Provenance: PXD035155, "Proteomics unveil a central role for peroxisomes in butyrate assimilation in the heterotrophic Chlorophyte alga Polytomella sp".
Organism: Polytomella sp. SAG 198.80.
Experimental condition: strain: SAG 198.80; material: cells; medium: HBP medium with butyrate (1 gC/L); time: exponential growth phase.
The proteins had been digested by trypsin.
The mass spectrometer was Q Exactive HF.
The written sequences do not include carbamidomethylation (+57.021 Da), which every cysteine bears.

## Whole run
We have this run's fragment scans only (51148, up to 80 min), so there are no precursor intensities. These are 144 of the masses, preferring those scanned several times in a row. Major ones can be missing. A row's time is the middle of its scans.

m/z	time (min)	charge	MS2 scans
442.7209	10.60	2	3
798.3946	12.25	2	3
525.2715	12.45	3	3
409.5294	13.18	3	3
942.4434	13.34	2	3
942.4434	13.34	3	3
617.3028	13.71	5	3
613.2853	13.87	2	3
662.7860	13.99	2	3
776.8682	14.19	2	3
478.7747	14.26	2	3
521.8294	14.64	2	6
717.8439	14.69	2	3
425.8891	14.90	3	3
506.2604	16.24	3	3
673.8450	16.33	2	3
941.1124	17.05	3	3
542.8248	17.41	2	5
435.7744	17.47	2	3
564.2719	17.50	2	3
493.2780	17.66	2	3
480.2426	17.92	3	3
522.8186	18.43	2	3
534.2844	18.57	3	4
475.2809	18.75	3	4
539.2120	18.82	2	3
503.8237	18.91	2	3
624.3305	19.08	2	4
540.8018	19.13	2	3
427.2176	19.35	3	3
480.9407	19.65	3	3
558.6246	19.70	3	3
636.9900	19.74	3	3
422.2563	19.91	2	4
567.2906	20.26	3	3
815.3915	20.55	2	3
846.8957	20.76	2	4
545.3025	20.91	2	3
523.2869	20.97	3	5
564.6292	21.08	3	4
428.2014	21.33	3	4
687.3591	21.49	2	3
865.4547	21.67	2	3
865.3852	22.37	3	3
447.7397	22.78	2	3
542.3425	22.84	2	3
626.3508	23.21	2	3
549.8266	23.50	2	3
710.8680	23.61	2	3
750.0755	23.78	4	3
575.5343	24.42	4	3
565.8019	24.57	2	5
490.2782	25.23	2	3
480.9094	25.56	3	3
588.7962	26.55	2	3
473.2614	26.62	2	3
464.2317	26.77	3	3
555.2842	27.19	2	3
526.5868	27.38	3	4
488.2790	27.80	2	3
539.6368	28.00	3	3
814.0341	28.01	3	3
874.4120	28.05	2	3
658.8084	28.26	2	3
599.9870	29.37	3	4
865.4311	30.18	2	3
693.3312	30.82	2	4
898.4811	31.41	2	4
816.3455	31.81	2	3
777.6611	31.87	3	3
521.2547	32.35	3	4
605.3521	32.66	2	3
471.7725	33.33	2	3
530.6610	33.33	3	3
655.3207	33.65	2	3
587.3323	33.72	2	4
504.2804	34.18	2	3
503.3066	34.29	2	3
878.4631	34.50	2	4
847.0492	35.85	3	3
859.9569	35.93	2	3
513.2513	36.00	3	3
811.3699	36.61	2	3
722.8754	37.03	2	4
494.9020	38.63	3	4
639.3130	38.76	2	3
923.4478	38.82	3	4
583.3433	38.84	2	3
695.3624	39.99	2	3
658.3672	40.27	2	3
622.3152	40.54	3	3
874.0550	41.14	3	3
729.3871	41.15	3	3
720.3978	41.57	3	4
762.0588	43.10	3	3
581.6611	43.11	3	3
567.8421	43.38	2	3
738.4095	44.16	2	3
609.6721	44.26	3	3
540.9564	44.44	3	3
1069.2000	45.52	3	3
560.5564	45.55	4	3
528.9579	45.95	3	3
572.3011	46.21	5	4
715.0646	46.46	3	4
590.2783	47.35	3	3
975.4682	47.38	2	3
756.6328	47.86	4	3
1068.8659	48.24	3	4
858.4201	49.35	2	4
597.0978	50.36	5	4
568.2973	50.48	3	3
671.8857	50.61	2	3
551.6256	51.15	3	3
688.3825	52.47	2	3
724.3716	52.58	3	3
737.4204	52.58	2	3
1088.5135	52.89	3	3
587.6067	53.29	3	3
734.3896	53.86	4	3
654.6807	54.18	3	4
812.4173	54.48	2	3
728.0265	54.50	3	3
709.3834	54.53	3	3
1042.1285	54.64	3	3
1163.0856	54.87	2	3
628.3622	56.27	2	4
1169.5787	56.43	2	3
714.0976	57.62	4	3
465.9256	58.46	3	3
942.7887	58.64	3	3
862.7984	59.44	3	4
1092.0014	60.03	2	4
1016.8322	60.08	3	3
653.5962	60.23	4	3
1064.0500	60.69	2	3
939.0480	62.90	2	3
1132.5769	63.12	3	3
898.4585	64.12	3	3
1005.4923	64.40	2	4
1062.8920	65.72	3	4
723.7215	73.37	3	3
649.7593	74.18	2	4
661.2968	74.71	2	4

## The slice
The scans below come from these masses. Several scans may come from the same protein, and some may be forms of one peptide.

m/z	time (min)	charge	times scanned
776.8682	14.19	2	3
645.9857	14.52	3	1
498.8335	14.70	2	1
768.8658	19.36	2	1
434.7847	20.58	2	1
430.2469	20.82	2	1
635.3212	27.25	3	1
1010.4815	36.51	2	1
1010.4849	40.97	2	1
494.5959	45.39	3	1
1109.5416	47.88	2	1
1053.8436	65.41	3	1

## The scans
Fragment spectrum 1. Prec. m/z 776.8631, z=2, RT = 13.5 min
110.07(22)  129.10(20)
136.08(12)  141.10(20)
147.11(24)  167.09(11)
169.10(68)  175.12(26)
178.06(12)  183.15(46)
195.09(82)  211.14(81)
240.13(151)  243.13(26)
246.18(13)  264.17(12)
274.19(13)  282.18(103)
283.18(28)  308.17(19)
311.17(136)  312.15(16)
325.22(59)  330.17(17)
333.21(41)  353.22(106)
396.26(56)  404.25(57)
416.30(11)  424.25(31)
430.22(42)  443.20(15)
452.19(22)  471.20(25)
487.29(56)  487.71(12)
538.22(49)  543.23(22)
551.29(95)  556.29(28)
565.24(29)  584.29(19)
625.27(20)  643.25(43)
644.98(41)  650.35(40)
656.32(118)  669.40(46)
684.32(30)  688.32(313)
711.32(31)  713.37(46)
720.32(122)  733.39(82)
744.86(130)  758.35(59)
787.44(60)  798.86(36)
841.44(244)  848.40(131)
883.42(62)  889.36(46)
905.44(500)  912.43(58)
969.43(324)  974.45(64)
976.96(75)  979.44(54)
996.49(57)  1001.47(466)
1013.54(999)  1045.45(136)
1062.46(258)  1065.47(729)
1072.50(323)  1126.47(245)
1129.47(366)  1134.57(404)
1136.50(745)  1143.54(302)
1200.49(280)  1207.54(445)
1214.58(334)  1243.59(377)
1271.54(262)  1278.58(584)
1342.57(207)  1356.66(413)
Call: LPAAACGDM[Oxidation]VM[Oxidation]ASVK
Est. probability: 99%
Assignments:
- 147.11: y1
- 246.18: y2
- 333.21: y3
- 404.25: y4
- 551.29: y5
- 650.35: y6
- 912.43: y8
- 969.43: y9
- 1129.47: y10
- 565.24: y10^2
- 1200.49: y11
- 1271.54: y12
- 1342.57: y13
- 720.32: y14^2
- 211.14: b2
- 282.18: b3
- 353.22: b4
- 424.25: b5
- 584.29: b6
- 129.10: y1-H2O
- 487.29: y5-CH4SO
- 733.39: y7-CH4SO
- 905.44: y9-CH4SO
- 1065.47: y10-CH4SO
- 1136.50: y11-CH4SO
- 1207.54: y12-CH4SO
- 1278.58: y13-CH4SO
- 688.32: y14-CH4SO^2
- 711.32: y14-H2O^2
- 264.17: b3-H2O
- 183.15: a2
- 325.22: a4
- 396.26: a5
- 556.29: a6
- 744.86: prec-CH4SO^2

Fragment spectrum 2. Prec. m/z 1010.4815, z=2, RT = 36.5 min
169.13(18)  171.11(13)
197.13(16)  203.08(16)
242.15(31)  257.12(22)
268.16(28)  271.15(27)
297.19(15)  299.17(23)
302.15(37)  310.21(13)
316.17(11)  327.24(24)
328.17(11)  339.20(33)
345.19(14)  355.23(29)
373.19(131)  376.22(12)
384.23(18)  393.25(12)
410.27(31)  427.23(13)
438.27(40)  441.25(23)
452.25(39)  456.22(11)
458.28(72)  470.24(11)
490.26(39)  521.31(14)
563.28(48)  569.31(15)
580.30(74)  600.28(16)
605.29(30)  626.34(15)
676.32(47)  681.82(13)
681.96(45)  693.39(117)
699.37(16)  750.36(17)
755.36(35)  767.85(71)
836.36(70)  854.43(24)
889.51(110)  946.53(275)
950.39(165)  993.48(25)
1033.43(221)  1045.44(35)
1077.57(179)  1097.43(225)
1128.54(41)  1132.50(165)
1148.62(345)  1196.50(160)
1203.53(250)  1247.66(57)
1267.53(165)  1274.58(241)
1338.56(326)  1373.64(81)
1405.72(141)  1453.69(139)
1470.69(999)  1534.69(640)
Call: MALGLPVAAVM[Oxidation]NCADNTGAK
Est. probability: 99%
Assignments:
- 376.22: y4
- 490.26: y5
- 605.29: y6
- 676.32: y7
- 836.36: y8
- 950.39: y9
- 1097.43: y10
- 1196.50: y11
- 1267.53: y12
- 1338.56: y13
- 1534.69: y15
- 767.85: y15^2
- 203.08: b2
- 316.17: b3
- 373.19: b4
- 1033.43: y10-CH4SO
- 1132.50: y11-CH4SO
- 1203.53: y12-CH4SO
- 1274.58: y13-CH4SO
- 1373.64: y14-CH4SO
- 1470.69: y15-CH4SO
- 345.19: a4
- 242.15: internal ALG
- 268.16: internal GLP
- 310.21: internal LPV
- 339.20: internal PVAA
- 355.23: internal ALGL
- 438.27: internal PVAAV

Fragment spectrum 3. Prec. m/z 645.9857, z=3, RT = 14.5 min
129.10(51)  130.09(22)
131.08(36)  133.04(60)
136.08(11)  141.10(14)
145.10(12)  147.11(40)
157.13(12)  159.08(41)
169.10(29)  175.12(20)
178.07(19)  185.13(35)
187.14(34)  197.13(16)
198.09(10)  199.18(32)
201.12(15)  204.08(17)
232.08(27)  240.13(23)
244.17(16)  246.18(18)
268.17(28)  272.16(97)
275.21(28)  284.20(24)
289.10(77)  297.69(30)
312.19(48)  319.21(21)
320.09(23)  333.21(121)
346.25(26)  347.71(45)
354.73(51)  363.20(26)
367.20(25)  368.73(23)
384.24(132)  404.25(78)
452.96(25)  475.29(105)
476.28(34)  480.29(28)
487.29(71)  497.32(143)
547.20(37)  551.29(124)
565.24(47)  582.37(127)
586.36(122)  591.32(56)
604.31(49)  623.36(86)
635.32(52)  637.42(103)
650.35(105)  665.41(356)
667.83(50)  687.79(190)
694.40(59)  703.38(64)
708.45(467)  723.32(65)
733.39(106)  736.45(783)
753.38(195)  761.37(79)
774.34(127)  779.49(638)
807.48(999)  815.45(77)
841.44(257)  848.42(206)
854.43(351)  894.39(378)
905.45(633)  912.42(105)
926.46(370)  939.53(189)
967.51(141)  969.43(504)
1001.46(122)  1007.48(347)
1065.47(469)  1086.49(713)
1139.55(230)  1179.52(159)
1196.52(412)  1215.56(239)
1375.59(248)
Relative to scan 1, the neutral mass is about 383.22 Da heavier. Shared peaks include that scan's y2, y3, y4, y5, y6, y8, y9 and y10^2. Moved by the same mass: that scan's b3 to 665.41 (b6 here), b4 to 736.45 (b7 here), b5 to 807.48 (b8 here), b6 to 967.51 (b9 here).
Call: LNRLPAAACGDM[Oxidation]VM[Oxidation]ASVK
Est. probability: 99%
Assignments:
- 147.11: y1
- 246.18: y2
- 333.21: y3
- 404.25: y4
- 551.29: y5
- 650.35: y6
- 912.42: y8
- 969.43: y9
- 565.24: y10^2
- 384.24: b3
- 497.32: b4
- 297.69: b5^2
- 665.41: b6
- 736.45: b7
- 368.73: b7^2
- 807.48: b8
- 967.51: b9
- 1139.55: b11
- 129.10: y1-H2O
- 130.09: y1-NH3
- 487.29: y5-CH4SO
- 586.36: y6-CH4SO
- 733.39: y7-CH4SO
- 848.42: y8-CH4SO
- 1065.47: y10-CH4SO
- 367.20: b3-NH3
- 480.29: b4-NH3
- 637.42: a6
- 708.45: a7
- 779.49: a8
- 240.13: internal PAA
- 289.10: internal ACG
- 320.09: internal GDM[Oxidation]
- 133.04: immonium C(cam)

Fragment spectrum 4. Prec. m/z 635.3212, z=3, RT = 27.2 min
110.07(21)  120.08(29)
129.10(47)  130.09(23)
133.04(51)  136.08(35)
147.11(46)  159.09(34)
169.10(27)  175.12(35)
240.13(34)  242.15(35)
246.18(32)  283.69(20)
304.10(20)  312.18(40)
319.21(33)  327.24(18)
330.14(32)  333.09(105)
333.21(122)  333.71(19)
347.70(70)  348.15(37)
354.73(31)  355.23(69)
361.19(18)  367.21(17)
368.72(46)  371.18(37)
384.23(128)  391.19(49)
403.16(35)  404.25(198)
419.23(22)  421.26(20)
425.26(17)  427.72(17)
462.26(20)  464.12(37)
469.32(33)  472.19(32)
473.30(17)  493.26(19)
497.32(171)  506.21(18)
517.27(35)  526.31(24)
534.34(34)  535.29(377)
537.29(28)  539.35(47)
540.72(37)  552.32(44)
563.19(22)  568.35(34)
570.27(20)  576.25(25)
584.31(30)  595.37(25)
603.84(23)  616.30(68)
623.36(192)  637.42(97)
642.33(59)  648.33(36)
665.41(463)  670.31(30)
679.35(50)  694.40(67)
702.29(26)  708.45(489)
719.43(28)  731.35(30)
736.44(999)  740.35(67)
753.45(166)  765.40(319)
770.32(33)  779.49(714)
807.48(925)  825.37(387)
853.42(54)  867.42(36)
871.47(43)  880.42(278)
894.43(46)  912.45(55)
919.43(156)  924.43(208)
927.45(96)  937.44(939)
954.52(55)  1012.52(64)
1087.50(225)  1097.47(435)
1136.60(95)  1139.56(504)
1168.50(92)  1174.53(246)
Relative to scan 3, the neutral mass is about 31.99 Da lighter. The peaks in common include that scan's b7, b7^2, b8, b11, y1, y2, y3 and y4. Shifted by that mass: scan 3's y8 to 880.42, y9 to 937.44.
Call: LNRLPAAACGDMVMASVK
Est. probability: 99%
Assignments:
- 147.11: y1
- 246.18: y2
- 333.21: y3
- 404.25: y4
- 535.29: y5
- 765.40: y7
- 880.42: y8
- 937.44: y9
- 1097.47: y10
- 1168.50: y11
- 384.23: b3
- 497.32: b4
- 665.41: b6
- 736.44: b7
- 368.72: b7^2
- 807.48: b8
- 1139.56: b11
- 129.10: y1-H2O
- 130.09: y1-NH3
- 517.27: y5-H2O
- 919.43: y9-H2O
- 540.72: y10-NH3^2
- 576.25: y11-NH3^2
- 367.21: b3-NH3
- 469.32: a4
- 637.42: a6
- 708.45: a7
- 779.49: a8
- 169.10: internal PA
- 240.13: internal PAA
- 304.10: internal GDM
- 333.09: internal CGD
- 403.16: internal GDMV
- 464.12: internal CGDM
- 133.04: immonium C(cam)

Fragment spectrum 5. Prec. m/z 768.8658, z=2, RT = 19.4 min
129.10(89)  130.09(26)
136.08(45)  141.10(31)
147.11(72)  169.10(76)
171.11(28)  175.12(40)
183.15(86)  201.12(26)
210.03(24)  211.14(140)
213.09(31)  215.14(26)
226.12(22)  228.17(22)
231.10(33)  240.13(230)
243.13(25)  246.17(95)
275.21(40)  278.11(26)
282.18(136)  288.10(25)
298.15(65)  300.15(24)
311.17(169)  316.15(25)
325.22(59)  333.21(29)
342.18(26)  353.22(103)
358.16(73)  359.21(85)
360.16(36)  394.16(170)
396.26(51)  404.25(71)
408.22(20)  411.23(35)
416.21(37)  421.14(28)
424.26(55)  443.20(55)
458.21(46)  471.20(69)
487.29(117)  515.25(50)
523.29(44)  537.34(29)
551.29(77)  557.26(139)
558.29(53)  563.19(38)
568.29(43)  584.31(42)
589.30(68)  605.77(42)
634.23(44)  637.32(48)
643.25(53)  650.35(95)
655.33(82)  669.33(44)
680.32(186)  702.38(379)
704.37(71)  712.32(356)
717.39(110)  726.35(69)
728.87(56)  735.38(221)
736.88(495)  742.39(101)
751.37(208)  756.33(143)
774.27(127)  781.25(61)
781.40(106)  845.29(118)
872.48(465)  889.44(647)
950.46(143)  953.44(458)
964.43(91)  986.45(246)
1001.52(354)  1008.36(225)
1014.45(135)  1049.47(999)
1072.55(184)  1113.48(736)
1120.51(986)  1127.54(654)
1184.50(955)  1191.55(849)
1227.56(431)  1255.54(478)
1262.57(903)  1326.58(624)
Compared with scan 1, the neutral mass is about 15.99 Da lighter. Shared peaks include scan 1's b3, b4, b5, y1, y3, y4, y5 and y6. Moved by the same mass: scan 1's y9 to 953.44, y10 to 1113.48, y11 to 1184.50, y12 to 1255.54, y13 to 1326.58.
Call: LPAAACGDMVM[Oxidation]ASVK
Est. probability: 99%
Assignments:
- 147.11: y1
- 333.21: y3
- 404.25: y4
- 551.29: y5
- 650.35: y6
- 781.40: y7
- 953.44: y9
- 1113.48: y10
- 1184.50: y11
- 1255.54: y12
- 1326.58: y13
- 712.32: y14^2
- 211.14: b2
- 282.18: b3
- 353.22: b4
- 424.26: b5
- 756.33: b8
- 986.45: b10
- 129.10: y1-H2O
- 130.09: y1-NH3
- 228.17: y2-H2O
- 487.29: y5-CH4SO
- 717.39: y7-CH4SO
- 1049.47: y10-CH4SO
- 1120.51: y11-CH4SO
- 1191.55: y12-CH4SO
- 680.32: y14-CH4SO^2
- 183.15: a2
- 325.22: a4
- 396.26: a5
- 240.13: internal PAA
- 311.17: internal PAAA
- 471.20: internal PAAAC

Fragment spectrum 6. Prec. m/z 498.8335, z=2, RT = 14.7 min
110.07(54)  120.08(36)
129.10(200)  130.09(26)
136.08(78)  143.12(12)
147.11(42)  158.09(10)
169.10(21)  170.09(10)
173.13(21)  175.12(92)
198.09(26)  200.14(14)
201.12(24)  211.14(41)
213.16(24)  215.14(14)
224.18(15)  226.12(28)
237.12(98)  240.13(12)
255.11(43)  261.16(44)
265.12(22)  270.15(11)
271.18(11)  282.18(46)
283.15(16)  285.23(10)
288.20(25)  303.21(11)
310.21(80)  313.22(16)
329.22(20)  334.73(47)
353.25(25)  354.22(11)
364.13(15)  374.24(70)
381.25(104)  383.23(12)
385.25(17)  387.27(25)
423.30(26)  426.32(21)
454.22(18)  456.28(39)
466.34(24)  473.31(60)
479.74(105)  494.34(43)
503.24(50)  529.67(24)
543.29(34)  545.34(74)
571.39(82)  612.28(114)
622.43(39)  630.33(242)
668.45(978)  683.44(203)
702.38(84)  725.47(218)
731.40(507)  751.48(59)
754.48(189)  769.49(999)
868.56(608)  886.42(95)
Call: KVTPAIVIR
Est. probability: 99%
Assignments:
- 175.12: y1
- 288.20: y2
- 387.27: y3
- 571.39: y5
- 668.45: y6
- 334.73: y6^2
- 769.49: y7
- 385.25: y7^2
- 868.56: y8
- 329.22: b3
- 158.09: y1-NH3
- 271.18: y2-NH3
- 751.48: y7-H2O
- 211.14: b2-NH3
- 169.10: internal PA
- 173.13: internal VT-CO
- 201.12: internal VT
- 213.16: internal IV
- 270.15: internal TPA
- 282.18: internal PAI
- 381.25: internal PAIV
- 383.23: internal TPAI
- 494.34: internal PAIVI

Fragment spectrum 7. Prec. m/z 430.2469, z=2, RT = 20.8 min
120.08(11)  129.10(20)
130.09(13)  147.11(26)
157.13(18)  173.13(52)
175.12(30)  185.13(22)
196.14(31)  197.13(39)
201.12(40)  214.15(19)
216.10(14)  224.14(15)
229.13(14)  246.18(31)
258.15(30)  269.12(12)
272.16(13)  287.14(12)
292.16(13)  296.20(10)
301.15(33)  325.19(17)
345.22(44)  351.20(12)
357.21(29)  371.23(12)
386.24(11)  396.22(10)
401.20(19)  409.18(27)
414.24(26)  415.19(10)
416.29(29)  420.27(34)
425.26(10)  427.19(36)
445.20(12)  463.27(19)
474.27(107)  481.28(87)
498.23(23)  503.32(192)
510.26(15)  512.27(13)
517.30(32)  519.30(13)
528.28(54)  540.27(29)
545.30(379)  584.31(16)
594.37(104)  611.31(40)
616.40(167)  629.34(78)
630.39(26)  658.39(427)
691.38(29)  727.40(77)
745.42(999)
Call: IASAANTIV
Est. probability: 90%
Assignments:
- 517.30: y5
- 185.13: b2
- 272.16: b3
- 414.24: b5
- 528.28: b6
- 325.19: b4-H2O
- 396.22: b5-H2O
- 510.26: b6-H2O
- 611.31: b7-H2O
- 157.13: a2
- 386.24: a5

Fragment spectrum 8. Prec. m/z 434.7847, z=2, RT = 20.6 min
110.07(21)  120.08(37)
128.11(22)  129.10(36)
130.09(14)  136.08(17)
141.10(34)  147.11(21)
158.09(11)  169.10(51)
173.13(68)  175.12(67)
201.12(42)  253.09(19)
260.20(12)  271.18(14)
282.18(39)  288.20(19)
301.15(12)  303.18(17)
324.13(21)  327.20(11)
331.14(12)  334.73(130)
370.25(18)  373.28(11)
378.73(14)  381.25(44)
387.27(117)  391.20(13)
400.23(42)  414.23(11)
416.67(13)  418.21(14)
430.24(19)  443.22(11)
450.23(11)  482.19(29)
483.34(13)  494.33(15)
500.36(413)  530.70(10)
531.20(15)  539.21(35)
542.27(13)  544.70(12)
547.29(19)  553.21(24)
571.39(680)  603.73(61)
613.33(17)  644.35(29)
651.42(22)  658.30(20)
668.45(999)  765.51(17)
Relative to scan 6, the neutral mass is about 128.10 Da lighter. The peaks in common include scan 6's y1, y2, y3, y5, y6 and y6^2. Shifted by that mass: scan 6's b3 to 201.12 (b2 here).
Call: VTPAIVIR
Est. probability: 99%
Assignments:
- 175.12: y1
- 288.20: y2
- 387.27: y3
- 500.36: y4
- 571.39: y5
- 668.45: y6
- 334.73: y6^2
- 201.12: b2
- 158.09: y1-NH3
- 271.18: y2-NH3
- 370.25: y3-NH3
- 651.42: y6-NH3
- 173.13: a2
- 141.10: internal PA-CO
- 169.10: internal PA
- 282.18: internal PAI
- 381.25: internal PAIV
- 494.33: internal PAIVI

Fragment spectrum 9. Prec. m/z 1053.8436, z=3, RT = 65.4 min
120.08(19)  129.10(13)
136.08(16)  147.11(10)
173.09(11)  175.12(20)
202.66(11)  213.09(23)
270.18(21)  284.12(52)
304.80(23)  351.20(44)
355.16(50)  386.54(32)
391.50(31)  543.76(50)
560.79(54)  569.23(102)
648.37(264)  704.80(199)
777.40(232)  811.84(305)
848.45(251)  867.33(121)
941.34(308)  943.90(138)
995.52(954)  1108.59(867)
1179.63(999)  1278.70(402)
Call: AIDHDCNDIPDAAMTAAVVALFAEGTTTIR
Est. probability: 90%
Assignments:
- 175.12: y1
- 648.37: y6
- 777.40: y7
- 848.45: y8
- 995.52: y9
- 1108.59: y10
- 1179.63: y11
- 1278.70: y12
- 941.34: b8
- 704.80: b13^2
- 811.84: b15-H2O^2
- 173.09: internal TA
- 213.09: internal PD
- 270.18: internal AVV
- 284.12: internal PDA
- 355.16: internal PDAA
- 120.08: immonium F

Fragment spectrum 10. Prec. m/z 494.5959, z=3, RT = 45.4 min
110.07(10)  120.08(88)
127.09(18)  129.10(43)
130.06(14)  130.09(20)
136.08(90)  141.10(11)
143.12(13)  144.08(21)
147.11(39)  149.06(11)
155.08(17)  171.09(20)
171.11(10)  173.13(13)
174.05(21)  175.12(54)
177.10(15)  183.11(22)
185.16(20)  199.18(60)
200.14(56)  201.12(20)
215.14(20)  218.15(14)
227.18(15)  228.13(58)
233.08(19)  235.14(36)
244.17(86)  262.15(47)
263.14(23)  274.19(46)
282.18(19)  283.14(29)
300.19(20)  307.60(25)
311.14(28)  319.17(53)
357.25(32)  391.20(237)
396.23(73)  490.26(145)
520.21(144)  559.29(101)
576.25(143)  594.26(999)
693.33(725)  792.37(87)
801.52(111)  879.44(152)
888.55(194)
Call: NLYVISVVGW[Dioxidation]GSR
Est. probability: 90%
Assignments:
- 175.12: y1
- 262.15: y2
- 319.17: y3
- 594.26: y5
- 693.33: y6
- 879.44: y8
- 228.13: b2
- 391.20: b3
- 490.26: b4
- 520.21: y4-NH3
- 576.25: y5-H2O
- 200.14: a2
- 173.13: internal IS-CO
- 183.11: internal IS-H2O
- 201.12: internal IS
- 235.14: internal YV-CO
- 263.14: internal YV
- 282.18: internal VIS-H2O
- 300.19: internal VIS
- 136.08: immonium Y

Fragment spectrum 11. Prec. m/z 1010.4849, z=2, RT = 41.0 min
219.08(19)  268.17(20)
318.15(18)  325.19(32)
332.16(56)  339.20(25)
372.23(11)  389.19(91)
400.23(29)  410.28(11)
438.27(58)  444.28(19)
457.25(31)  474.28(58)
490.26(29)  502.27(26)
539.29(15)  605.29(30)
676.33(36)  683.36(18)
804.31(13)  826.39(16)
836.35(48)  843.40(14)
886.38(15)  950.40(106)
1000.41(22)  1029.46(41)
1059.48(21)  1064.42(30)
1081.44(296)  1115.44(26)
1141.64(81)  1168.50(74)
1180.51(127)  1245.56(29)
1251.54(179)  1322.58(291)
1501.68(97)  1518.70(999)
Same precursor as scan 2, but 4 min later. A modification may sit on another residue here, which would move the fragments between the two sites. Shared peaks include scan 2's y5, y6, y7, y8 and y9.
Call: M[Oxidation]ALGLPVAAVMNCADNTGAK
Est. probability: 99%
Assignments:
- 490.26: y5
- 605.29: y6
- 676.33: y7
- 836.35: y8
- 950.40: y9
- 1081.44: y10
- 1180.51: y11
- 1251.54: y12
- 1322.58: y13
- 1518.70: y15
- 219.08: b2
- 332.16: b3
- 389.19: b4
- 502.27: b5
- 1064.42: y10-NH3
- 1501.68: y15-NH3
- 268.17: b3-CH4SO
- 325.19: b4-CH4SO
- 438.27: b5-CH4SO
- 474.28: a5
- 339.20: internal PVAA

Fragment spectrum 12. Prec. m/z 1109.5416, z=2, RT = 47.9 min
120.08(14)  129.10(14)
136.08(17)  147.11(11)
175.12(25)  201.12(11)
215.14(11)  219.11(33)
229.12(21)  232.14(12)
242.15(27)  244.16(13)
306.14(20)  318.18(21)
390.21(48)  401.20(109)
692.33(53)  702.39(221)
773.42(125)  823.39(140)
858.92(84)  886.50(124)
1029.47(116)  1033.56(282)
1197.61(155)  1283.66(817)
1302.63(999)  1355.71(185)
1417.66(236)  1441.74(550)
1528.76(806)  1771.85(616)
Call: AFVEGDASSASYFLAGAAITGGR
Est. probability: 99%
Assignments:
- 175.12: y1
- 232.14: y2
- 390.21: y4
- 702.39: y8
- 773.42: y9
- 886.50: y10
- 1033.56: y11
- 1283.66: y13
- 1441.74: y15
- 1528.76: y16
- 1771.85: y19
- 219.11: b2
- 318.18: b3
- 201.12: internal VE-CO
- 215.14: internal IT
- 229.12: internal VE
- 242.15: internal LAG
- 120.08: immonium F
- 136.08: immonium Y

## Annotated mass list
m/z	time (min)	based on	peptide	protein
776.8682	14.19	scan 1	LPAAACGDM[Oxidation]VM[Oxidation]ASVK	60S ribosomal protein L23 (A0A7S0YIV3)
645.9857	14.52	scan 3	LNRLPAAACGDM[Oxidation]VM[Oxidation]ASVK	60S ribosomal protein L23 (A0A7S0YIV3)
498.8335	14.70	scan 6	KVTPAIVIR	60S ribosomal protein L23 (A0A7S0YIV3)
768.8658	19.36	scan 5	LPAAACGDMVM[Oxidation]ASVK	60S ribosomal protein L23 (A0A7S0YIV3)
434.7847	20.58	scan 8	VTPAIVIR	60S ribosomal protein L23 (A0A7S0YIV3)
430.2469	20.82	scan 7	IASAANTIV	60S ribosomal protein L23 (A0A7S0YIV3)
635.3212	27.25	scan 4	LNRLPAAACGDMVMASVK	60S ribosomal protein L23 (A0A7S0YIV3)
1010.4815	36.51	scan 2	MALGLPVAAVM[Oxidation]NCADNTGAK	60S ribosomal protein L23 (A0A7S0YIV3)
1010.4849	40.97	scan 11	M[Oxidation]ALGLPVAAVMNCADNTGAK	60S ribosomal protein L23 (A0A7S0YIV3)
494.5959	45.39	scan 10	NLYVISVVGW[Dioxidation]GSR	60S ribosomal protein L23 (A0A7S0YIV3)
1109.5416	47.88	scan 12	AFVEGDASSASYFLAGAAITGGR	3-phosphoshikimate 1-carboxyvinyltransferase (A0A7S0YHR7)
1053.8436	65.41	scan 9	AIDHDCNDIPDAAMTAAVVALFAEGTTTIR	3-phosphoshikimate 1-carboxyvinyltransferase (A0A7S0YHR7)

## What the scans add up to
- Scans 1, 2, 3, 4, 5, 6, 7, 8, 10 and 11: 7 peptides of 60S ribosomal protein L23 (PPAR00522_LOCUS13739, A0A7S0YIV3, Polytomella parva). These scans cover residues 16-66, 75-83 and 132-140 of its 140 residues.
- Scans 9 and 12: 2 peptides of 3-phosphoshikimate 1-carboxyvinyltransferase (PPAR00522_LOCUS12681, A0A7S0YHR7, Polytomella parva). These scans cover residues 293-315 and 364-393 of its 492 residues.